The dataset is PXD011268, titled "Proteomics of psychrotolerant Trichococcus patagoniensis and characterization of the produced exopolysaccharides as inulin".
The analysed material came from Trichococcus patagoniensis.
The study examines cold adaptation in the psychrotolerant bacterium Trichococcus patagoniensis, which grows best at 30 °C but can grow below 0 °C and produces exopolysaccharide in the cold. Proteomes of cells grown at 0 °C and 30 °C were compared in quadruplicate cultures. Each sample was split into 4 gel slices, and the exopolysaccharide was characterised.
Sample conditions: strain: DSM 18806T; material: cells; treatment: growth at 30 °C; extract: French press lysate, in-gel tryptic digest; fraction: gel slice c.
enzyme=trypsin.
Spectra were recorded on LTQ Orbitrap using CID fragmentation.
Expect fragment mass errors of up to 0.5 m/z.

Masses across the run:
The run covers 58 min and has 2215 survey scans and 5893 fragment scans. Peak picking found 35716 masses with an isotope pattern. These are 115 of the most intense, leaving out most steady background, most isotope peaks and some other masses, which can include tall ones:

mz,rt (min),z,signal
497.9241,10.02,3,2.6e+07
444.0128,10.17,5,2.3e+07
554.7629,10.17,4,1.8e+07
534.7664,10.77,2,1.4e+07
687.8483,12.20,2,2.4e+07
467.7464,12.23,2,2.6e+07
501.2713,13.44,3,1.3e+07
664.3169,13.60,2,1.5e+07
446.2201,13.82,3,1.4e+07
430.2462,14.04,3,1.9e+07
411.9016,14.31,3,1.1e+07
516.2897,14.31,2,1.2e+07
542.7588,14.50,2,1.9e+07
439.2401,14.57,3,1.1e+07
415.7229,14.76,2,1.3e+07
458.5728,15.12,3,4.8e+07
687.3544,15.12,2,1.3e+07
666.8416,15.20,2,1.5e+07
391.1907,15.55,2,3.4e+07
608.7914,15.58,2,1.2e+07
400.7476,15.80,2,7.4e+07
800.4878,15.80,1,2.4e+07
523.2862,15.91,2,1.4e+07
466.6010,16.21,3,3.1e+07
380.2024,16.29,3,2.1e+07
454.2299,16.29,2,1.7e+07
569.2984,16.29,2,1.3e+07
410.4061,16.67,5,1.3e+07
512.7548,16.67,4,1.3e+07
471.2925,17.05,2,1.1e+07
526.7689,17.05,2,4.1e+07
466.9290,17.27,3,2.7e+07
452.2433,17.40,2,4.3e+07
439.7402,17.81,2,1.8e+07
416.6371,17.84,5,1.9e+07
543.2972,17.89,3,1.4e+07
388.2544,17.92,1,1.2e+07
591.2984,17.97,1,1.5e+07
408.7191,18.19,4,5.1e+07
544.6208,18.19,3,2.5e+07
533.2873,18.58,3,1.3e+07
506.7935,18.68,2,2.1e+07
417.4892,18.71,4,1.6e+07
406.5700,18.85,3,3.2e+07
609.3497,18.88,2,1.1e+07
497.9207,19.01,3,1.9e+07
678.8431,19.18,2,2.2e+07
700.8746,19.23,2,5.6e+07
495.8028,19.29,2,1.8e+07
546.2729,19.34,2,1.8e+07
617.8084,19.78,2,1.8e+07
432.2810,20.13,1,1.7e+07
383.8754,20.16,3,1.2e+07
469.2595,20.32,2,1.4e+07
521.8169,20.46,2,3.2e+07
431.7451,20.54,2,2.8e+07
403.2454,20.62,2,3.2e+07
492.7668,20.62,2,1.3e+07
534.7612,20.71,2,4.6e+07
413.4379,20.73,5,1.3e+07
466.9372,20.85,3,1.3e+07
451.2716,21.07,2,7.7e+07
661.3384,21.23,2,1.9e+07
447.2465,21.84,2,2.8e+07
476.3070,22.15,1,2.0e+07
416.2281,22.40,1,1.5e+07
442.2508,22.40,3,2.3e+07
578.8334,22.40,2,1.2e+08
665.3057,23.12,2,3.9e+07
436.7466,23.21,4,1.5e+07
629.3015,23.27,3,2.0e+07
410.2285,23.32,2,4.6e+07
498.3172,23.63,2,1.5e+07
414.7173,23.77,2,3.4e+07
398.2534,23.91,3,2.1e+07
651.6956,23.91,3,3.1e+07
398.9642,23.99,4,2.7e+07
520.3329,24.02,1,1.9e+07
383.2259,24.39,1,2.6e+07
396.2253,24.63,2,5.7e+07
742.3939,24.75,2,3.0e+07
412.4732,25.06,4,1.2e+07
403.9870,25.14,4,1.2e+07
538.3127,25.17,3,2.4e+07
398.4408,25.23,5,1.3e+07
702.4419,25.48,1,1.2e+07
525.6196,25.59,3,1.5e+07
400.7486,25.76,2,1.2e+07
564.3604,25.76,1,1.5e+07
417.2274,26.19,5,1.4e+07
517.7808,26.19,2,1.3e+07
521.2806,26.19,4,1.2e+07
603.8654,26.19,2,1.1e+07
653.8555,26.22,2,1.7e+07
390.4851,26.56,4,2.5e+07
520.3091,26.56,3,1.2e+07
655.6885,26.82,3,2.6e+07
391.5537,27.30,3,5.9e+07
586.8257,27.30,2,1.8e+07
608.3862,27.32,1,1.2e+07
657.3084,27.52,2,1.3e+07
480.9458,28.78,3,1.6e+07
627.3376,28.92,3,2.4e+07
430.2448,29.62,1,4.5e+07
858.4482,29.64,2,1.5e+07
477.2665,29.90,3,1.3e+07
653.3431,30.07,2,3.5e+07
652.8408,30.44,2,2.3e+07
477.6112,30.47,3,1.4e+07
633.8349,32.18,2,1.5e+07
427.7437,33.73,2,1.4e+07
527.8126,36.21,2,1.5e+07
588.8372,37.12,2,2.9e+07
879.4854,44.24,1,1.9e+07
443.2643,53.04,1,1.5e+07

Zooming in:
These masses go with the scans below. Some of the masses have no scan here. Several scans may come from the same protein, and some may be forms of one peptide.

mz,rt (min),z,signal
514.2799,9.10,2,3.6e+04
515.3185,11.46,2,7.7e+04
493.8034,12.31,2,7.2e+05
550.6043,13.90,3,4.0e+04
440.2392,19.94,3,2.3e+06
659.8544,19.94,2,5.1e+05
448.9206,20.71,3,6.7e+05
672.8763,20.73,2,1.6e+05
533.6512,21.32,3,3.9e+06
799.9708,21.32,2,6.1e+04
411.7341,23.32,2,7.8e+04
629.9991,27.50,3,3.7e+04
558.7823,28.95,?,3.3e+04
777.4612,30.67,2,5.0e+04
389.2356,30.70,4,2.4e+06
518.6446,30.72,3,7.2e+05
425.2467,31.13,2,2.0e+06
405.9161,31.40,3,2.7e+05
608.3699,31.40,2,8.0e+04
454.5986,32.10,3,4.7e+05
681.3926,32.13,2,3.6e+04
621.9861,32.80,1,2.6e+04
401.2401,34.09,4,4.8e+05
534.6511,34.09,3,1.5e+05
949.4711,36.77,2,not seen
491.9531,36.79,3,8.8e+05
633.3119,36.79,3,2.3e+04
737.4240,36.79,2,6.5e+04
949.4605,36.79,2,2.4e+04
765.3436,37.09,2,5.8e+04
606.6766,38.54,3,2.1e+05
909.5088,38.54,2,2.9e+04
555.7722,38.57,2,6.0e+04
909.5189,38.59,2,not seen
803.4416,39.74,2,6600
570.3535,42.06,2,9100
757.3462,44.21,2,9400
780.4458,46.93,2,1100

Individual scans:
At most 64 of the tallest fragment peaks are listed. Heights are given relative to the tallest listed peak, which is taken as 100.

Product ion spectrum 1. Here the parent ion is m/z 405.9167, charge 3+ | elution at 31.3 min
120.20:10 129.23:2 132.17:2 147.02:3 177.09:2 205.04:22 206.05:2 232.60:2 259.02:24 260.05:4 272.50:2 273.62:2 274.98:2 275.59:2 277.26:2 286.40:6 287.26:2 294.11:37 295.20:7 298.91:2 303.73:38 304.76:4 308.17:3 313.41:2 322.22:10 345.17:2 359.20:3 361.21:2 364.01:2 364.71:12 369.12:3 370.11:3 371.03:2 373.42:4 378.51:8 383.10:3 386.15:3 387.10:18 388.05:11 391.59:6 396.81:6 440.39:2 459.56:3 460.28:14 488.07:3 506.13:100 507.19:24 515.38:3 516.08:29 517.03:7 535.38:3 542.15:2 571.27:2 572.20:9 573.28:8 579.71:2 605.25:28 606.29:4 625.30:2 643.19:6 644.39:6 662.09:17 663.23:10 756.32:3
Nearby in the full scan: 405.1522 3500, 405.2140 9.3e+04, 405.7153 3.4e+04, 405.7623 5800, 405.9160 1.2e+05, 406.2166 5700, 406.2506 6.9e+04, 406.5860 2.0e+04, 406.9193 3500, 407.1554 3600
Best candidate: GKSIGEAISILK
Confidence: almost certain
Protein: Large ribosomal subunit protein uL22 (rplV, A0A2T5IP96)
Ions assigned: y1 147.02 | b7^2+ 322.22 | b4-NH3 369.12 | b4 386.15 | y7^2+ or y11^3+ 387.10 | y4 460.28 | y10^2+ 516.08 | b11^2+ 535.38 | b6 572.20 | b7 643.19 | b8 756.32

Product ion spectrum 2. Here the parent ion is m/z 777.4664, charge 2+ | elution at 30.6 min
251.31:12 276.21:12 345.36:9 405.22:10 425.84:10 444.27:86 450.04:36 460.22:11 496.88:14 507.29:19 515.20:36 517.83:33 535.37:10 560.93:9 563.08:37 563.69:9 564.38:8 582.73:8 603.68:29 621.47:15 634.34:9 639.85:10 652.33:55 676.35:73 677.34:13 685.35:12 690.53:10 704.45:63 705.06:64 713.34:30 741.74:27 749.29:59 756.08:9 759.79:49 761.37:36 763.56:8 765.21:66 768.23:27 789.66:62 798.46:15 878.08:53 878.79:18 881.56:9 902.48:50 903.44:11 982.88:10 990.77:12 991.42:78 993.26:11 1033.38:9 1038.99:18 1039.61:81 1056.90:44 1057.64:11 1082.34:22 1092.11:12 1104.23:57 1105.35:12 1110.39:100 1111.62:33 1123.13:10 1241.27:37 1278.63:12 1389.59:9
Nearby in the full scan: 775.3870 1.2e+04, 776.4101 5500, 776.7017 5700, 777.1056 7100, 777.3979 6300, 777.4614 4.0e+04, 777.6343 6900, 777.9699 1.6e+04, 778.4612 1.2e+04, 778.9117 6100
Best candidate: ALQHLLLLHAPAEK
Confidence: almost certain
Protein: Acetyl-coenzyme A carboxylase carboxyl transferase subunit beta (accD, A0A2T5IKG7)
Ions assigned: y2 276.21 | y4 444.27 | b4 450.04 | y5 515.20 | b5 563.08 | y11^2+ 621.47 | b12^2+ 639.85 | y6 652.33 | b6 676.35 | b6 M+1 677.34 | y12^2+ 685.35 | b13^2+ 704.45 | y13^2+ 741.74 | y7 765.21 | precursor-H2O^2+ 768.23 | y8 878.08 | b8 902.48 | b8 M+1 903.44 | y9 991.42 | b9 1039.61 | y10 1104.23 | y10 M+1 1105.35 | b10 1110.39 | b12 1278.63 | b13-H2O 1389.59

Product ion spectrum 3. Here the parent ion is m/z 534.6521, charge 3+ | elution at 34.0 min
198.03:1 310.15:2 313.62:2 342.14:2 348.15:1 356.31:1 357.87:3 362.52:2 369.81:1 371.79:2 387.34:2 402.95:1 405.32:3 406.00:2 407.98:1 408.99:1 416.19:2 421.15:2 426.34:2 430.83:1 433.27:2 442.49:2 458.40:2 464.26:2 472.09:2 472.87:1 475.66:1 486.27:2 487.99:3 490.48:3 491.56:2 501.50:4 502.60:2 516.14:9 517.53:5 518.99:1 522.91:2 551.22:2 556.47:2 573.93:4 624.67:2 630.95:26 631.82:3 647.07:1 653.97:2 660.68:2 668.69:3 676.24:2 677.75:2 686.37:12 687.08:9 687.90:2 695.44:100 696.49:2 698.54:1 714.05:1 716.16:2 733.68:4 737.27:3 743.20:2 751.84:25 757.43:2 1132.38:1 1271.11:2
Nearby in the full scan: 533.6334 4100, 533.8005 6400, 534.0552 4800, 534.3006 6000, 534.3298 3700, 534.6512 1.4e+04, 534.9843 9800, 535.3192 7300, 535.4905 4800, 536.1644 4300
Best candidate: VLENGFIDKIVARK
Confidence: almost certain
Protein: Acetyl-coenzyme A carboxylase carboxyl transferase subunit beta (accD, A0A2T5IKG7)
Ions assigned: b3 342.14 | y12^3+ 464.26 | b10-H2O^2+ 556.47 | y10^2+ 573.93 | y11^2+ 630.95 | y12-H2O^2+ 686.37 | y12^2+ 695.44 | y13^2+ 751.84

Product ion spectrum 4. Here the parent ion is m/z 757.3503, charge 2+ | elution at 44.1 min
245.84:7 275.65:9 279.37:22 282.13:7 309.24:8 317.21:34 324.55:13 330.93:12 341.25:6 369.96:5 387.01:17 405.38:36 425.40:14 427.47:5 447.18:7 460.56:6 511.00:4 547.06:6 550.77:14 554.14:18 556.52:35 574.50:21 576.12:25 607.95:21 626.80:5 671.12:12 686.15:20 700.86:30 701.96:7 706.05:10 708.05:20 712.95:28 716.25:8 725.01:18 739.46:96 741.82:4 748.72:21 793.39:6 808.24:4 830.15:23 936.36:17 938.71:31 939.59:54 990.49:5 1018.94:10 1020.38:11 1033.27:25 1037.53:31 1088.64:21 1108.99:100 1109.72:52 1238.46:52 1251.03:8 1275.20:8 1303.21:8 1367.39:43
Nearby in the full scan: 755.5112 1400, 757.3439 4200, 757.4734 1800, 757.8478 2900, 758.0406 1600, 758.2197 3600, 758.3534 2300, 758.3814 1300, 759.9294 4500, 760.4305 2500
Best candidate: M[Oxidation]QEGIMSLMQMAK
Confidence: almost certain
Protein: Acetyl-coenzyme A carboxylase carboxyl transferase subunit beta (accD, A0A2T5IKG7)
Ions assigned: b3-H2O 387.01 | b3 405.38 | precursor-H2O^2+ 748.72 | b7 793.39 | y8 939.59 | b9-NH3 1020.38 | b9 1037.53 | y10 1109.72 | y11 1238.46

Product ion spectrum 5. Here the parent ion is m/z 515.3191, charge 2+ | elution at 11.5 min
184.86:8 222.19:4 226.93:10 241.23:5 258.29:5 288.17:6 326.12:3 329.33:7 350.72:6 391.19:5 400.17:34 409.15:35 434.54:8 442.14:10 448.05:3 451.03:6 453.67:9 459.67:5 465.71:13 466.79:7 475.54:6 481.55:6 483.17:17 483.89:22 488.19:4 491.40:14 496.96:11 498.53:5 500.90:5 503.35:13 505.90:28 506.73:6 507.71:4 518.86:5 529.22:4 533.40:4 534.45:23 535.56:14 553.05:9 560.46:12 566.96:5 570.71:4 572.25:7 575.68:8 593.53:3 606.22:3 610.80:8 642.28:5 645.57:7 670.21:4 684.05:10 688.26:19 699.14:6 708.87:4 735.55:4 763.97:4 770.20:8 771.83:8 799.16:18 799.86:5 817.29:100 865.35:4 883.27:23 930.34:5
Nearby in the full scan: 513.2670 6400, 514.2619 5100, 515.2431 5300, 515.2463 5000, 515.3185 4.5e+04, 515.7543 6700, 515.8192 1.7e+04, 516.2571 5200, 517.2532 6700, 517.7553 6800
Best candidate: VIEQTIKAK
Confidence: highly likely
Protein: Acetyl-coenzyme A carboxylase carboxyl transferase subunit beta (accD, A0A2T5IKG7)
Ions assigned: a2 184.86 | y7-H2O^2+ 400.17 | y7^2+ 409.15 | y8^2+ 465.71 | b5-H2O 553.05 | y5 560.46 | y6-H2O 670.21 | b6 684.05 | y6 688.26 | y7 817.29 | b8-H2O 865.35 | b8 883.27 | y8 930.34

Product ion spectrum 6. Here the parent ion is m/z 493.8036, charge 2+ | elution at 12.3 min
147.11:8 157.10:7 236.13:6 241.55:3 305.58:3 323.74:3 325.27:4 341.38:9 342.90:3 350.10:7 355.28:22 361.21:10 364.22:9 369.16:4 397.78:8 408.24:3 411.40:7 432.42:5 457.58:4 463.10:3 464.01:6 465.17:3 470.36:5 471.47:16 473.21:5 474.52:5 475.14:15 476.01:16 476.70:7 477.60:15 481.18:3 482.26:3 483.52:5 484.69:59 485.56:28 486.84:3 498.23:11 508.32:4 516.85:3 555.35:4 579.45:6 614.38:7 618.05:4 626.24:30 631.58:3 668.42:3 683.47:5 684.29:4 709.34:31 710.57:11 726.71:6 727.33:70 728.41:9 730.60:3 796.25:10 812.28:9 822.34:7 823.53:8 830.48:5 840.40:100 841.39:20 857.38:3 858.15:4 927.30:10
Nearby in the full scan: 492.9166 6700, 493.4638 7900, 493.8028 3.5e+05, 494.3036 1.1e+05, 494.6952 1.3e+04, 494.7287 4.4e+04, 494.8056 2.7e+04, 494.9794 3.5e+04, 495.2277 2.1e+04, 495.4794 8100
Best candidate: RVIEQTIK
Confidence: almost certain
Protein: Acetyl-coenzyme A carboxylase carboxyl transferase subunit beta (accD, A0A2T5IKG7)
Ions assigned: y1 147.11 | y3 361.21 | b6^2+ 364.22 | b3 369.16 | b4-NH3 481.18 | precursor-H2O^2+ 484.69 | b4 498.23 | b5 626.24 | b6-H2O 709.34 | b6 727.33 | b6 M+1 728.41 | b7-H2O 822.34 | y7 830.48 | b7 840.40 | b7 M+1 841.39

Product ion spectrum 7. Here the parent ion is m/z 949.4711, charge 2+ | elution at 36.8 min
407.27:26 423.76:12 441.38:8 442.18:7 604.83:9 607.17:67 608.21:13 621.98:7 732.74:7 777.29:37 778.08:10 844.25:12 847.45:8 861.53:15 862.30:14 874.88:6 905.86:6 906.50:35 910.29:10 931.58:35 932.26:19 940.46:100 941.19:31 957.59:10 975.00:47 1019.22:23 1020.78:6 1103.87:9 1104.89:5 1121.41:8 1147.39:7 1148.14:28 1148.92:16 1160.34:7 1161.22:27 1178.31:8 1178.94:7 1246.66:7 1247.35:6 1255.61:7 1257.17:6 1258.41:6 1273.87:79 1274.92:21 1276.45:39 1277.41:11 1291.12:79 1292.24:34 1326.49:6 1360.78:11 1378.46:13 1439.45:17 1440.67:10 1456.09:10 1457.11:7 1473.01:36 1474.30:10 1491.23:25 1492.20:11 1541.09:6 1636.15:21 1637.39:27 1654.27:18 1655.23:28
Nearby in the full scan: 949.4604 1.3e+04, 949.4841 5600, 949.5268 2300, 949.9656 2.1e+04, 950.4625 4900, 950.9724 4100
Best candidate: QNDTYQEIEGISIYPK
Confidence: almost certain
Protein: Glycosyl transferase-like sugar-binding protein (C8U37_102140, A0A2T5IQC9)
Ions assigned: b5-NH3 604.83 | y5 607.17 | y5 M+1 608.21 | b5 621.98 | y7 777.29 | y8 906.50 | precursor-H2O^2+ 940.46 | precursor-NH3^2+ 941.19 | y9 1019.22 | b9 1121.41 | b10-H2O 1160.34 | b10-NH3 1161.22 | b10 1178.31 | y11 1276.45 | y11 M+1 1277.41 | b11 1291.12 | b11 M+1 1292.24 | b12 1378.46 | y12 1439.45 | b13 1491.23 | b13 M+1 1492.20

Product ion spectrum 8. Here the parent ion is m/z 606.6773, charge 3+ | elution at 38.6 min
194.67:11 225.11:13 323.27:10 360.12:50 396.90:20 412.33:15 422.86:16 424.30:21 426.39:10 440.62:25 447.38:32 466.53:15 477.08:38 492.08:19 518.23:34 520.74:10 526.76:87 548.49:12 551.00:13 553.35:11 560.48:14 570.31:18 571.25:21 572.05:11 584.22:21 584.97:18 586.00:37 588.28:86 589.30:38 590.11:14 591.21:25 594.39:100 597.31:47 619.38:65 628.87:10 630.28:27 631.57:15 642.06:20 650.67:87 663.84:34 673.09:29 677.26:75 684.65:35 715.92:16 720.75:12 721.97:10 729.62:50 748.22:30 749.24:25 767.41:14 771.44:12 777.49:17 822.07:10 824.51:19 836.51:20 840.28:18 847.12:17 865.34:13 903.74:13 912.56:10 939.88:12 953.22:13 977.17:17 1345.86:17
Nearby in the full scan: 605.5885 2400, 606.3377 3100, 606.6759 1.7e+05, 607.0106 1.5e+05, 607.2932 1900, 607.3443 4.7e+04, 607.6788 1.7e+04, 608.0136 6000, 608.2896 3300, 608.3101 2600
Best candidate: ATSEKLPIIVFTASGGAR
Confidence: almost certain
Protein: Acetyl-coenzyme A carboxylase carboxyl transferase subunit beta (accD, A0A2T5IKG7)
Ions assigned: y4 360.12 | y9-H2O^2+ 424.30 | y5 447.38 | b9^2+ 477.08 | y6 518.23 | b10^2+ 526.76 | y7 619.38 | b6 630.28 | b12^2+ 650.67 | y14^2+ 715.92 | b14^2+ 729.62 | b8 840.28 | y9 865.34

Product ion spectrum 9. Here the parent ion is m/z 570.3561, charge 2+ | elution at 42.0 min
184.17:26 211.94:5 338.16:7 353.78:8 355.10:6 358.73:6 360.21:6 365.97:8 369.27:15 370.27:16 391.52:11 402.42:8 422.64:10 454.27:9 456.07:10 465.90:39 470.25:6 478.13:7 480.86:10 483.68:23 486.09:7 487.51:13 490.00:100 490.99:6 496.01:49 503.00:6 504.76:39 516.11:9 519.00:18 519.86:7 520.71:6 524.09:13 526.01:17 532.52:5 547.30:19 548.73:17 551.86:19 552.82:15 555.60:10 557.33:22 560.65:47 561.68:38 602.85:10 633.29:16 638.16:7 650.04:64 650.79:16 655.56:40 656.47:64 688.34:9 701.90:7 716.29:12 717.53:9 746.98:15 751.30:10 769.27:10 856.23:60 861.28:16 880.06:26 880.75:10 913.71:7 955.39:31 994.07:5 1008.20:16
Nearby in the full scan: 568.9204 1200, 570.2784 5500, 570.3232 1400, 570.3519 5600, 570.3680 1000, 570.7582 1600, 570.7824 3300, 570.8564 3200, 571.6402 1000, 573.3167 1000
Best candidate: LAVSLPGLELK
Confidence: almost certain
Protein: Dihydroorotate dehydrogenase (pyrD, A0A2T5IL19)
Ions assigned: y9^2+ 478.13 | y6 656.47 | b8 751.30 | y7 769.27 | y8 856.23 | y9 955.39

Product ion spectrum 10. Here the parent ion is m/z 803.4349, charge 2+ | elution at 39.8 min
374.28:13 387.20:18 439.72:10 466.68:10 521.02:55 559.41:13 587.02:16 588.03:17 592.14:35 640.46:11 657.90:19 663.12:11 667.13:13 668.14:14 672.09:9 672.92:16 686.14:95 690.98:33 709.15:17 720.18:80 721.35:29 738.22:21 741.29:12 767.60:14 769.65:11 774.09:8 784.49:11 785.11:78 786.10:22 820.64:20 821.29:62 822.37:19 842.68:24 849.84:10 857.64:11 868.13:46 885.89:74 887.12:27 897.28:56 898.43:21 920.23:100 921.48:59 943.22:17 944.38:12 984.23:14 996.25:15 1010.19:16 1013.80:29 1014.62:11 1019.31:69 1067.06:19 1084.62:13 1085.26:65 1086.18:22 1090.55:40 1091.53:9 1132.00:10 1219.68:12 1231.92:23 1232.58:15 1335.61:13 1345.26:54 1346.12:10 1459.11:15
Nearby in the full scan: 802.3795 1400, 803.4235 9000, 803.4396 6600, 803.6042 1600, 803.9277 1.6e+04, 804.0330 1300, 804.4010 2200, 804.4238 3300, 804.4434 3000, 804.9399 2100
Best candidate: TGLDEAVVTGAAFINK
Confidence: almost certain
Protein: Acetyl-coenzyme A carboxylase carboxyl transferase subunit beta (accD, A0A2T5IKG7)
Ions assigned: y4 521.02 | b6 587.02 | y5 592.14 | y6 663.12 | b7-H2O or y13^2+ 668.14 | b7 686.14 | y7 720.18 | y7 M+1 721.35 | b8 785.11 | b8 M+1 786.10 | y8 821.29 | y8 M+1 822.37 | b9-H2O 868.13 | y9 920.23 | b10 943.22 | b10 M+1 944.38 | b11-H2O 996.25 | y10 1019.31 | b12 1085.26 | b12 M+1 1086.18 | y11 1090.55 | y11 M+1 1091.53

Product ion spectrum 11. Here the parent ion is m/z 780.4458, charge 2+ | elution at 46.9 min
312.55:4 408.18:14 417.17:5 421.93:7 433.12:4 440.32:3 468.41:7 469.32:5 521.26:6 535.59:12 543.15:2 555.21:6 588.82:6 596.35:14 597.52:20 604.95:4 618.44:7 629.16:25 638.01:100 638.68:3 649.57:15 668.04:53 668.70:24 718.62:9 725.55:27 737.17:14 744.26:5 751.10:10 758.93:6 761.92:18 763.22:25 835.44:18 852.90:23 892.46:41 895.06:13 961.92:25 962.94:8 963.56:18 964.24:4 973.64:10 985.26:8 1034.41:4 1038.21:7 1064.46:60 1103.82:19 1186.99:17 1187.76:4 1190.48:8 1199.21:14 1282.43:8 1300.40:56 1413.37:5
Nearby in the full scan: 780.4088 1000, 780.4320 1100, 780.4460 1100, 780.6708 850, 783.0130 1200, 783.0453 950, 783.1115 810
Best candidate: LGDPLTAGGIEYILK
Confidence: highly likely
Protein: Tyrosine recombinase XerC (xerC, A0A2T5IKV1)
Ions assigned: a5 468.41 | b6 597.52 | y12^2+ 638.01 | b7 668.04 | b8 725.55 | y7 835.44 | y8 892.46 | y9 963.56 | y10 1064.46 | b13-H2O 1282.43 | b13 1300.40

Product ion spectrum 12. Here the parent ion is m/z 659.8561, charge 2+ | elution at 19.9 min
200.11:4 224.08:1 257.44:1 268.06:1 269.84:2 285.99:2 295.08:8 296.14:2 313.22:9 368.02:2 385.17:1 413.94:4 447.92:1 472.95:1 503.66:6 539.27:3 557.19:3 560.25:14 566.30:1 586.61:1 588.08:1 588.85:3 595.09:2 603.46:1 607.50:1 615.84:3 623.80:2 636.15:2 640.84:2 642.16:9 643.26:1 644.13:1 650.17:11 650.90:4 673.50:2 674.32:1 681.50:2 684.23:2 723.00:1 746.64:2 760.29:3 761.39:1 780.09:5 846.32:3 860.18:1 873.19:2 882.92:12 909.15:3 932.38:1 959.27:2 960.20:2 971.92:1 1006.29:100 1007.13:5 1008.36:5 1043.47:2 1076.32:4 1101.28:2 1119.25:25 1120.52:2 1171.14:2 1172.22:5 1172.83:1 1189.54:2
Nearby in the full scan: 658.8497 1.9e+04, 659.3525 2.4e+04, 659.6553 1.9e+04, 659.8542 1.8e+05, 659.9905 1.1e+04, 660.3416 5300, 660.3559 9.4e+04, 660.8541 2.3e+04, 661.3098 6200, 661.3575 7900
Best candidate: AKLPEGFQTAEK
Confidence: almost certain
Protein: Acetyl-coenzyme A carboxylase carboxyl transferase subunit beta (accD, A0A2T5IKG7)
Ions assigned: b2 200.11 | b3-H2O 295.08 | b3 313.22 | y9^2+ 503.66 | b5 539.27 | y10^2+ 560.25 | y7 780.09 | y8 909.15 | y9 1006.29 | y9 M+1 1007.13 | y10 1119.25 | b11 1172.22

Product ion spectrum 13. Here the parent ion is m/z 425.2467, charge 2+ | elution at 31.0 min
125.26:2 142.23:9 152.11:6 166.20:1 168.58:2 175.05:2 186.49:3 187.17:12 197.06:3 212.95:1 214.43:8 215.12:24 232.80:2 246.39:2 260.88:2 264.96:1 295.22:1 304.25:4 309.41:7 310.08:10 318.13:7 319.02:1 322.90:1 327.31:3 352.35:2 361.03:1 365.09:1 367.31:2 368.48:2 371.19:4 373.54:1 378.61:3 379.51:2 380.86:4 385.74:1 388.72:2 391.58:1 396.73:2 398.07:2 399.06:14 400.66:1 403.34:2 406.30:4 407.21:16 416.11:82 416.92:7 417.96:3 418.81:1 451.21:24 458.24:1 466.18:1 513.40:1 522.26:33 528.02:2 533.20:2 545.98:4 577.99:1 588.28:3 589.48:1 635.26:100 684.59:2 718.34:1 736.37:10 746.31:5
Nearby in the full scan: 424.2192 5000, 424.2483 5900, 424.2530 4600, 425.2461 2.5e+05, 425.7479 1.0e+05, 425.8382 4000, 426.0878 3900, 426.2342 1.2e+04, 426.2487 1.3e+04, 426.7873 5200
Best candidate: LTLAFER
Confidence: almost certain
Protein: Acetyl-coenzyme A carboxylase carboxyl transferase subunit beta (accD, A0A2T5IKG7)
Ions assigned: a2 187.17 | b2-H2O 197.06 | b2 215.12 | y2 304.25 | b3-H2O 310.08 | y5^2+ 318.13 | precursor-H2O^2+ 416.11 | y3 451.21 | y4 522.26 | y5 635.26 | y6 736.37

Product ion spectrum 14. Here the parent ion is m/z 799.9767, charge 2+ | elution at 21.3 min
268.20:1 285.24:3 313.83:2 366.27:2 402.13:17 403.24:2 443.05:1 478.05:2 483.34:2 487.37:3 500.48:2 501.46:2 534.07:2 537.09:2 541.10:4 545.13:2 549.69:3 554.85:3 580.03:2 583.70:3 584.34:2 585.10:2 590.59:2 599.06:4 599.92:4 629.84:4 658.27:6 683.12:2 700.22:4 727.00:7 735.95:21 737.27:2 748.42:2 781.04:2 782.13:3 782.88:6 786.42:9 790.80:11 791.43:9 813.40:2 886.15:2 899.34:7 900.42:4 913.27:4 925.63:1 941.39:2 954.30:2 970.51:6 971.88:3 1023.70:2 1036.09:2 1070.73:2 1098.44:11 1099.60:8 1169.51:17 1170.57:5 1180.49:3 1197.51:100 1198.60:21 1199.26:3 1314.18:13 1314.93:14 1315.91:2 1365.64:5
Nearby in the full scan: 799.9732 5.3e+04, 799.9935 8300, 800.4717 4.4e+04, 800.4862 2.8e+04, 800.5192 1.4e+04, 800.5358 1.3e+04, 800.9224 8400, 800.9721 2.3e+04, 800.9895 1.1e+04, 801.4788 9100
Best candidate: KRPYIQIAQVPASK
Confidence: almost certain
Protein: Acetyl-coenzyme A carboxylase carboxyl transferase subunit beta (accD, A0A2T5IKG7)
Ions assigned: b2 285.24 | y4 402.13 | y4 M+1 403.24 | b5 658.27 | y7 700.22 | y13^2+ 735.95 | b6 786.42 | precursor-H2O^2+ 790.80 | b7 899.34 | b7 M+1 900.42 | b8 970.51 | b9 1098.44 | b9 M+1 1099.60 | a10 1169.51 | b10-NH3 1180.49 | b10 1197.51 | b10 M+1 1198.60 | y12 1314.93 | y12 M+1 1315.91 | b12 1365.64

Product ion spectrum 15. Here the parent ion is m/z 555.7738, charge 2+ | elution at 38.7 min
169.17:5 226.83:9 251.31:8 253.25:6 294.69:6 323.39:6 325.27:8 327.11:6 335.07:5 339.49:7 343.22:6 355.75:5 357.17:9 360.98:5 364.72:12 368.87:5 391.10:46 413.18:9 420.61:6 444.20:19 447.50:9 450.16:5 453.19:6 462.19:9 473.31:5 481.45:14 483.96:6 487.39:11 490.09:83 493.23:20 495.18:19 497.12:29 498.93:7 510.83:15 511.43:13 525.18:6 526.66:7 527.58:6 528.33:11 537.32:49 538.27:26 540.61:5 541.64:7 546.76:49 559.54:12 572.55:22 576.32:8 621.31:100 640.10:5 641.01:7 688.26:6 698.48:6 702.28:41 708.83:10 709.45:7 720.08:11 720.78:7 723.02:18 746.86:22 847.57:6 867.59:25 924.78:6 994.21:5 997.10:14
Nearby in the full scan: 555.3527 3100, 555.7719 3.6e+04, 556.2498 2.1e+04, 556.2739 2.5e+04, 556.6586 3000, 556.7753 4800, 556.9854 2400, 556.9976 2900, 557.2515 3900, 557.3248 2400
Best candidate: WGFVPDYAR
Confidence: almost certain
Protein: Glycosyl transferase-like sugar-binding protein (C8U37_102140, A0A2T5IQC9)
Ions assigned: b3 391.10 | b4 490.09 | precursor-H2O^2+ 546.76 | y5 621.31 | b6 702.28 | y6 720.08 | y7 867.59

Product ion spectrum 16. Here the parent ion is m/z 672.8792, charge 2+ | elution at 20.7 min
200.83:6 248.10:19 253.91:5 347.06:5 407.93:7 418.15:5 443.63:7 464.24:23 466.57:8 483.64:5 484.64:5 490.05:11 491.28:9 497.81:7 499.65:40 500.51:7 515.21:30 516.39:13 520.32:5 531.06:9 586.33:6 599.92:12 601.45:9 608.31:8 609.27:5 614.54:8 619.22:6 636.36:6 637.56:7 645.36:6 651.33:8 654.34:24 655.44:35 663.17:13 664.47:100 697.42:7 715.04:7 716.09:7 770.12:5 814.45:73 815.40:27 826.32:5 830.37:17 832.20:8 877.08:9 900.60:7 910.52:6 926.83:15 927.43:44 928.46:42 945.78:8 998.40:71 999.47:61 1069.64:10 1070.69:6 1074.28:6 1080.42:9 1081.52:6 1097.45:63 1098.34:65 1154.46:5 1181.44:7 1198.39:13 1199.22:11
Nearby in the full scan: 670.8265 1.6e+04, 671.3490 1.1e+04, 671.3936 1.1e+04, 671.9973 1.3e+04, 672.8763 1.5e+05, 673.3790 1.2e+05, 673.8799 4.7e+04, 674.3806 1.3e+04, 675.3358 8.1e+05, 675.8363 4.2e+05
Best candidate: NREDVTVIAVTK
Confidence: almost certain
Protein: Pyridoxal phosphate homeostasis protein (C8U37_101122, A0A2T5IR39)
Ions assigned: y2 248.10 | b2-NH3 253.91 | y3 347.06 | y4 418.15 | b8^2+ or y9-H2O^2+ 464.24 | b9^2+ 499.65 | b4 515.21 | b4 M+1 516.39 | y5 531.06 | a5 586.33 | b11^2+ 599.92 | b6-H2O 697.42 | b7 814.45 | b7 M+1 815.40 | y8 830.37 | b8-NH3 910.52 | b8 927.43 | b9 998.40 | b10-NH3 1080.42 | b10-NH3 M+1 1081.52 | b10 1097.45 | b11-NH3 1181.44 | b11 1198.39 | b11 M+1 1199.22

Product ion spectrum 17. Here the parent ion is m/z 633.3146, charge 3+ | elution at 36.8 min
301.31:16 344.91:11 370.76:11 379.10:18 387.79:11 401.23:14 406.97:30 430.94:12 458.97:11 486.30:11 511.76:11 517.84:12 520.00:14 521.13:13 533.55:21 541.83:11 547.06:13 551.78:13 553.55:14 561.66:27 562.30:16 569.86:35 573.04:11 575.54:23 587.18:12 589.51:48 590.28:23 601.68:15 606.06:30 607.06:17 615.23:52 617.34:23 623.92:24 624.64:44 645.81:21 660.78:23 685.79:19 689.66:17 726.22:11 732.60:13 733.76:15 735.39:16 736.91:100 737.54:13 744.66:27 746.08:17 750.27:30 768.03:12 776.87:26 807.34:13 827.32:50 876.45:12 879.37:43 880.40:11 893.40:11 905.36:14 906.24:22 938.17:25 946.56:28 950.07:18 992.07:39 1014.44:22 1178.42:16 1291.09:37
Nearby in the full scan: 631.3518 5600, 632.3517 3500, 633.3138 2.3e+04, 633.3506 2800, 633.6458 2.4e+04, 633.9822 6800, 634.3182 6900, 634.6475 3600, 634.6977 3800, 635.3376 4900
Best candidate: QNDTYQEIEGISIYPK
Confidence: almost certain
Protein: Glycosyl transferase-like sugar-binding protein (C8U37_102140, A0A2T5IQC9)
Ions assigned: y3 406.97 | b4 458.97 | y4 520.00 | b10^2+ 589.51 | b12^2+ 689.66 | b13^2+ 746.08 | b6 750.27 | b15^2+ or y15-H2O^2+ 876.45 | b7 879.37 | b7 M+1 880.40 | y8 906.24 | b8 992.07 | b10 1178.42

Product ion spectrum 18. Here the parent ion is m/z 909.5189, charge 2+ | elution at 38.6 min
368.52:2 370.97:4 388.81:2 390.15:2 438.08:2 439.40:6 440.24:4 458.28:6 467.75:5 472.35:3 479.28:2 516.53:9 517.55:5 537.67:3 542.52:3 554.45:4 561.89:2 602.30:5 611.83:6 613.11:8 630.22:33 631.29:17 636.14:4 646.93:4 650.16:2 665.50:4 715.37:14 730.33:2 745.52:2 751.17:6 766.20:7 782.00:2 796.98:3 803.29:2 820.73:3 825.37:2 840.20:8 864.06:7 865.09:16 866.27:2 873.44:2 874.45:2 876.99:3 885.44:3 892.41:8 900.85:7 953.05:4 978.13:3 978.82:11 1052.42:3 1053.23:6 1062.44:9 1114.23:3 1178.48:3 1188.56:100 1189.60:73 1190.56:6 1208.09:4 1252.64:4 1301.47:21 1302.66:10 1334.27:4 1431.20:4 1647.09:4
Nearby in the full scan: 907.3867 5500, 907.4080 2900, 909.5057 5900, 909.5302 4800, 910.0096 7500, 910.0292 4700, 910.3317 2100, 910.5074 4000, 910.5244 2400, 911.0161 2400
Best candidate: ATSEKLPIIVFTASGGAR
Confidence: highly likely
Protein: Acetyl-coenzyme A carboxylase carboxyl transferase subunit beta (accD, A0A2T5IKG7)
Ions assigned: b4-H2O 370.97 | b6-NH3 613.11 | b6 630.22 | b6 M+1 631.29 | y14^2+ 715.37 | y8 766.20 | b8 840.20 | y9 or y17-H2O^2+ 865.09 | b10 1052.42 | y12 1188.56 | y12 M+1 1189.60 | y13 1301.47 | y13 M+1 1302.66

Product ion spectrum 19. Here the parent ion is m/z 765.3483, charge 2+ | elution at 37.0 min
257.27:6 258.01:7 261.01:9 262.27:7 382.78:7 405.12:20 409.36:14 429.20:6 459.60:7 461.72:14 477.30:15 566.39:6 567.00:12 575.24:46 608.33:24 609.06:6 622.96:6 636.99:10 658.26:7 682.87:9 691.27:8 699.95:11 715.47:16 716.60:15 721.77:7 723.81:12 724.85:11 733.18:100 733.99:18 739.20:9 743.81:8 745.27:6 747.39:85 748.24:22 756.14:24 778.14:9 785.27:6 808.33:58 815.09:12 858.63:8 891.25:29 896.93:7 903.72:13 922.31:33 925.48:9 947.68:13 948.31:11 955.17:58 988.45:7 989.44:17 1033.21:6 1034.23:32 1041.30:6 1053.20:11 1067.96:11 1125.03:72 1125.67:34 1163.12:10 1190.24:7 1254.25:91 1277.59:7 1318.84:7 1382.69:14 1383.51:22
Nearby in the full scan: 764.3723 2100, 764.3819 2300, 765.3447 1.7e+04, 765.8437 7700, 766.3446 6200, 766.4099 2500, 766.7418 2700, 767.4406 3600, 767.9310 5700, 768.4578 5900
Against scan 4, this peptide measures about 16.00 Da heavier. Shared peaks include scan 4's b3. Moved by the same mass: scan 4's b9 to 1053.20, y8 to 955.17, y10 to 1125.67, y11 to 1254.25.
Best candidate: M[Oxidation]QEGIM[Oxidation]SLMQMAK
Confidence: almost certain
Protein: Acetyl-coenzyme A carboxylase carboxyl transferase subunit beta (accD, A0A2T5IKG7)
Ions assigned: b2-H2O 258.01 | b3 405.12 | y4 477.30 | b5 575.24 | y5 608.33 | precursor-H2O^2+ 756.14 | y7 808.33 | b8 922.31 | y8 955.17 | b9 1053.20 | y10 1125.67 | y11 1254.25 | y12 1382.69 | b12 1383.51

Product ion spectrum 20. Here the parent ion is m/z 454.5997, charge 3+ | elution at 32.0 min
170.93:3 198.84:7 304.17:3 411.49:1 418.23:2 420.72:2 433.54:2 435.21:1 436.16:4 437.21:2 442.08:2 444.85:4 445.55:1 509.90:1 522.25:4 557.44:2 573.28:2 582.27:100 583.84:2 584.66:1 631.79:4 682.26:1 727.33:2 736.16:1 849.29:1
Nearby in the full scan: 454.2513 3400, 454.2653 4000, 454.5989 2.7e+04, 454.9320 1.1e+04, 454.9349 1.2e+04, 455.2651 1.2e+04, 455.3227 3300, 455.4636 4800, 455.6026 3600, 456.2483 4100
Compared with scan 13, this peptide measures about 512.30 Da heavier. The peaks in common include that scan's y2 and y4. Moved by the same mass: scan 13's b2 to 727.33 (b7 here).
Best candidate: VVGEKLTLAFER
Confidence: almost certain
Protein: Acetyl-coenzyme A carboxylase carboxyl transferase subunit beta (accD, A0A2T5IKG7)
Ions assigned: a2 170.93 | b2 198.84 | y2 304.17 | b8^2+ 420.72 | y4 522.25 | y10-H2O^2+ 573.28 | y10^2+ 582.27 | y11^2+ 631.79 | b7 727.33

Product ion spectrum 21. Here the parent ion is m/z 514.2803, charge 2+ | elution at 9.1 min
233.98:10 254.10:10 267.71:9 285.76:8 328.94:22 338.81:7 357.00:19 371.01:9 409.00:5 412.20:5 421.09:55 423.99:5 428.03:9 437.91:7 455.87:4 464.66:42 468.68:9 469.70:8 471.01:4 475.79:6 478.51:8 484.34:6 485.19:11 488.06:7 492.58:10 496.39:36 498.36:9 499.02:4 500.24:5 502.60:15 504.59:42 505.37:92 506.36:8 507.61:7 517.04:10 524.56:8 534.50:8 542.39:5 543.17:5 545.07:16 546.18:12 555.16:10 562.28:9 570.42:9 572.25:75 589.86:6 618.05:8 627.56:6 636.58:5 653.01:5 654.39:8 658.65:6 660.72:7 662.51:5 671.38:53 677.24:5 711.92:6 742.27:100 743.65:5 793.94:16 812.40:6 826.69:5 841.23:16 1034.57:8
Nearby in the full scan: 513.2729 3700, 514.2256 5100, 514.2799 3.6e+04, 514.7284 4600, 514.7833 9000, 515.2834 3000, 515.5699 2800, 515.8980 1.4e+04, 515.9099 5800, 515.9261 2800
Best candidate: VSVAVSNHSK
Confidence: almost certain
Protein: Acetyl-coenzyme A carboxylase carboxyl transferase subunit beta (accD, A0A2T5IKG7)
Ions assigned: y2 233.98 | b4 357.00 | y3 371.01 | y8^2+ 421.09 | y9^2+ 464.66 | y4 485.19 | precursor-H2O^2+ 505.37 | b6 543.17 | y5-NH3 555.16 | y5 572.25 | y6 671.38 | y7 742.27 | y8 841.23

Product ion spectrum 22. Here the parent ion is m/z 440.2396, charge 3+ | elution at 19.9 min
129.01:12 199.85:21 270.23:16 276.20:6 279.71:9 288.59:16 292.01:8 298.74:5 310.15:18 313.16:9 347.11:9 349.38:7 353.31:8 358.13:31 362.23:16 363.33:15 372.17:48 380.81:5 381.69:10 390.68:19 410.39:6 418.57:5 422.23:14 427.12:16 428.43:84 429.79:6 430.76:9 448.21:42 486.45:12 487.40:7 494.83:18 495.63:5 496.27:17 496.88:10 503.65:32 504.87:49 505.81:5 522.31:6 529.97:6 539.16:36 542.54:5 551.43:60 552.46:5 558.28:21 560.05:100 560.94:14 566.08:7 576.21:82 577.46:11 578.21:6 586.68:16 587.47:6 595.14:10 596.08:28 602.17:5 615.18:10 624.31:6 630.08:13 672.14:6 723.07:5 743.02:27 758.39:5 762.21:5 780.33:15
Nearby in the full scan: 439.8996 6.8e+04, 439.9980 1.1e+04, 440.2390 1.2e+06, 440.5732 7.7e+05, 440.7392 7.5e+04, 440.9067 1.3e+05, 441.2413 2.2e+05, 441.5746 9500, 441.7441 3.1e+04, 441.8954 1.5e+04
The same neutral mass as scan 12, at another charge and at about the same time. Recurring here: scan 12's b2, b3, b5, y7, y9^2+ and y10^2+.
Best candidate: AKLPEGFQTAEK
Confidence: almost certain
Protein: Acetyl-coenzyme A carboxylase carboxyl transferase subunit beta (accD, A0A2T5IKG7)
Ions assigned: y1-H2O 129.01 | b2 199.85 | b5^2+ 270.23 | y2 276.20 | y5^2+ 288.59 | b6^2+ 298.74 | b3 313.16 | y3 347.11 | y6^2+ 362.23 | b7^2+ 372.17 | y7^2+ 390.68 | b8-H2O^2+ 427.12 | y4 448.21 | y9^2+ 503.65 | b5 539.16 | y10^2+ 560.05 | y5 576.21 | b11^2+ 586.68 | b6 596.08 | y11^2+ 624.31 | y7-H2O 762.21 | y7 780.33

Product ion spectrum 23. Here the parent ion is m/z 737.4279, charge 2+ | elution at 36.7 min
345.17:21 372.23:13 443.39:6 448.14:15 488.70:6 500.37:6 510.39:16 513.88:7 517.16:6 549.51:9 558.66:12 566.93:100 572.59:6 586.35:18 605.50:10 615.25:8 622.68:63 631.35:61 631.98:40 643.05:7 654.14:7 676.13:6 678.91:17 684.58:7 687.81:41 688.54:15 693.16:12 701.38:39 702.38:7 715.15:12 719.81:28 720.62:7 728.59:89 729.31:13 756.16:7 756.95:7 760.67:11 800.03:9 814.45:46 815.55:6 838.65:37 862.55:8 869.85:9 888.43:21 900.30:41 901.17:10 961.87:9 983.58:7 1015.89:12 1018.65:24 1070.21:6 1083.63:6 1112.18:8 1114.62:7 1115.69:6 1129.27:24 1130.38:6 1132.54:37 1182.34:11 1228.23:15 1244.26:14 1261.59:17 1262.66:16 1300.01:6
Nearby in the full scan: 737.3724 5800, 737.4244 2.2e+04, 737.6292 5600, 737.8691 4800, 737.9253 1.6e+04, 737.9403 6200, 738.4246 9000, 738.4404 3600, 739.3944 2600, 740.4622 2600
Against scan 3, this peptide measures about 128.09 Da lighter. Shifted by that mass, divided by the ion's charge: that scan's y11^2+ to 566.93 (y10^2+ here), y12^2+ to 631.35 (y11^2+ here), y13^2+ to 687.81 (y12^2+ here).
Best candidate: VLENGFIDKIVAR
Confidence: almost certain
Protein: Acetyl-coenzyme A carboxylase carboxyl transferase subunit beta (accD, A0A2T5IKG7)
Ions assigned: y3 345.17 | y10^2+ 566.93 | y5 586.35 | y11^2+ 631.35 | y12-H2O^2+ 678.91 | y12^2+ 687.81 | y6 701.38 | y6 M+1 702.38 | precursor-H2O^2+ 728.59 | y7 814.45 | y7 M+1 815.55 | b8 888.43 | y9 1018.65 | y10-H2O 1114.62 | y10-H2O M+1 1115.69 | y10 1132.54 | y11 1261.59 | y11 M+1 1262.66

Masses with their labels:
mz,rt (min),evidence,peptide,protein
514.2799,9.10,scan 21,VSVAVSNHSK,accD
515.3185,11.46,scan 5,VIEQTIKAK,accD
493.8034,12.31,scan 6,RVIEQTIK,accD
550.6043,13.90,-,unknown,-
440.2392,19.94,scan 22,AKLPEGFQTAEK,accD
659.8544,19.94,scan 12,AKLPEGFQTAEK,accD
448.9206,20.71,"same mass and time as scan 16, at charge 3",NREDVTVIAVTK,Pyridoxal phosphate homeostasis protein (A0A2T5IR39)
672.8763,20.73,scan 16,NREDVTVIAVTK,Pyridoxal phosphate homeostasis protein (A0A2T5IR39)
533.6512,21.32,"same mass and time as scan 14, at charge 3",KRPYIQIAQVPASK,accD
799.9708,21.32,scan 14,KRPYIQIAQVPASK,accD
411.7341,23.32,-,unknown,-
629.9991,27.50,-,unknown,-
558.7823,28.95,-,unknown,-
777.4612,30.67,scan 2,ALQHLLLLHAPAEK,accD
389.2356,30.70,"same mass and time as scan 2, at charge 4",ALQHLLLLHAPAEK,accD
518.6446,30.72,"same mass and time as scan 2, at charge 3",ALQHLLLLHAPAEK,accD
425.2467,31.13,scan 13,LTLAFER,accD
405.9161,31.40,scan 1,GKSIGEAISILK,rplV
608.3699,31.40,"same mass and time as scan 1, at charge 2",GKSIGEAISILK,rplV
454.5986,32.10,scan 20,VVGEKLTLAFER,accD
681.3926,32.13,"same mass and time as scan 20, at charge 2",VVGEKLTLAFER,accD
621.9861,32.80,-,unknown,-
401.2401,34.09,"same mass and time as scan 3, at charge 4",VLENGFIDKIVARK,accD
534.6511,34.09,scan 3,VLENGFIDKIVARK,accD
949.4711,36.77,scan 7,QNDTYQEIEGISIYPK,Glycosyl transferase-like sugar-binding protein (A0A2T5IQC9)
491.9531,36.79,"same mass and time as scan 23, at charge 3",VLENGFIDKIVAR,accD
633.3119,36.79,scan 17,QNDTYQEIEGISIYPK,Glycosyl transferase-like sugar-binding protein (A0A2T5IQC9)
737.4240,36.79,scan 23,VLENGFIDKIVAR,accD
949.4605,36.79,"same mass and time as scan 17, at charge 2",QNDTYQEIEGISIYPK,Glycosyl transferase-like sugar-binding protein (A0A2T5IQC9)
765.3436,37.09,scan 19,M[Oxidation]QEGIM[Oxidation]SLMQMAK,accD
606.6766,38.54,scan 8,ATSEKLPIIVFTASGGAR,accD
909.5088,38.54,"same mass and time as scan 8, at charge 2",ATSEKLPIIVFTASGGAR,accD
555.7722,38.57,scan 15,WGFVPDYAR,Glycosyl transferase-like sugar-binding protein (A0A2T5IQC9)
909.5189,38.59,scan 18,ATSEKLPIIVFTASGGAR,accD
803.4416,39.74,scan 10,TGLDEAVVTGAAFINK,accD
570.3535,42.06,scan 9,LAVSLPGLELK,pyrD
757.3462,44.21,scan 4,M[Oxidation]QEGIMSLMQMAK,accD
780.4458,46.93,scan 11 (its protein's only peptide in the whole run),LGDPLTAGGIEYILK,xerC (rests on one peptide)

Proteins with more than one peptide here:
- Scans 2, 3, 4, 5, 6, 8, 10, 12, 13, 14, 18, 19, 20, 21, 22 and 23: 13 peptides of Acetyl-coenzyme A carboxylase carboxyl transferase subunit beta (accD, A0A2T5IKG7). These scans cover residues 6-19, 106-121, 141-193, 235-268 and 273-286 of its 291 residues.
- Scans 7, 15 and 17: 2 peptides of Glycosyl transferase-like sugar-binding protein (C8U37_102140, A0A2T5IQC9). These scans cover residues 63-71 and 165-180 of its 264 residues.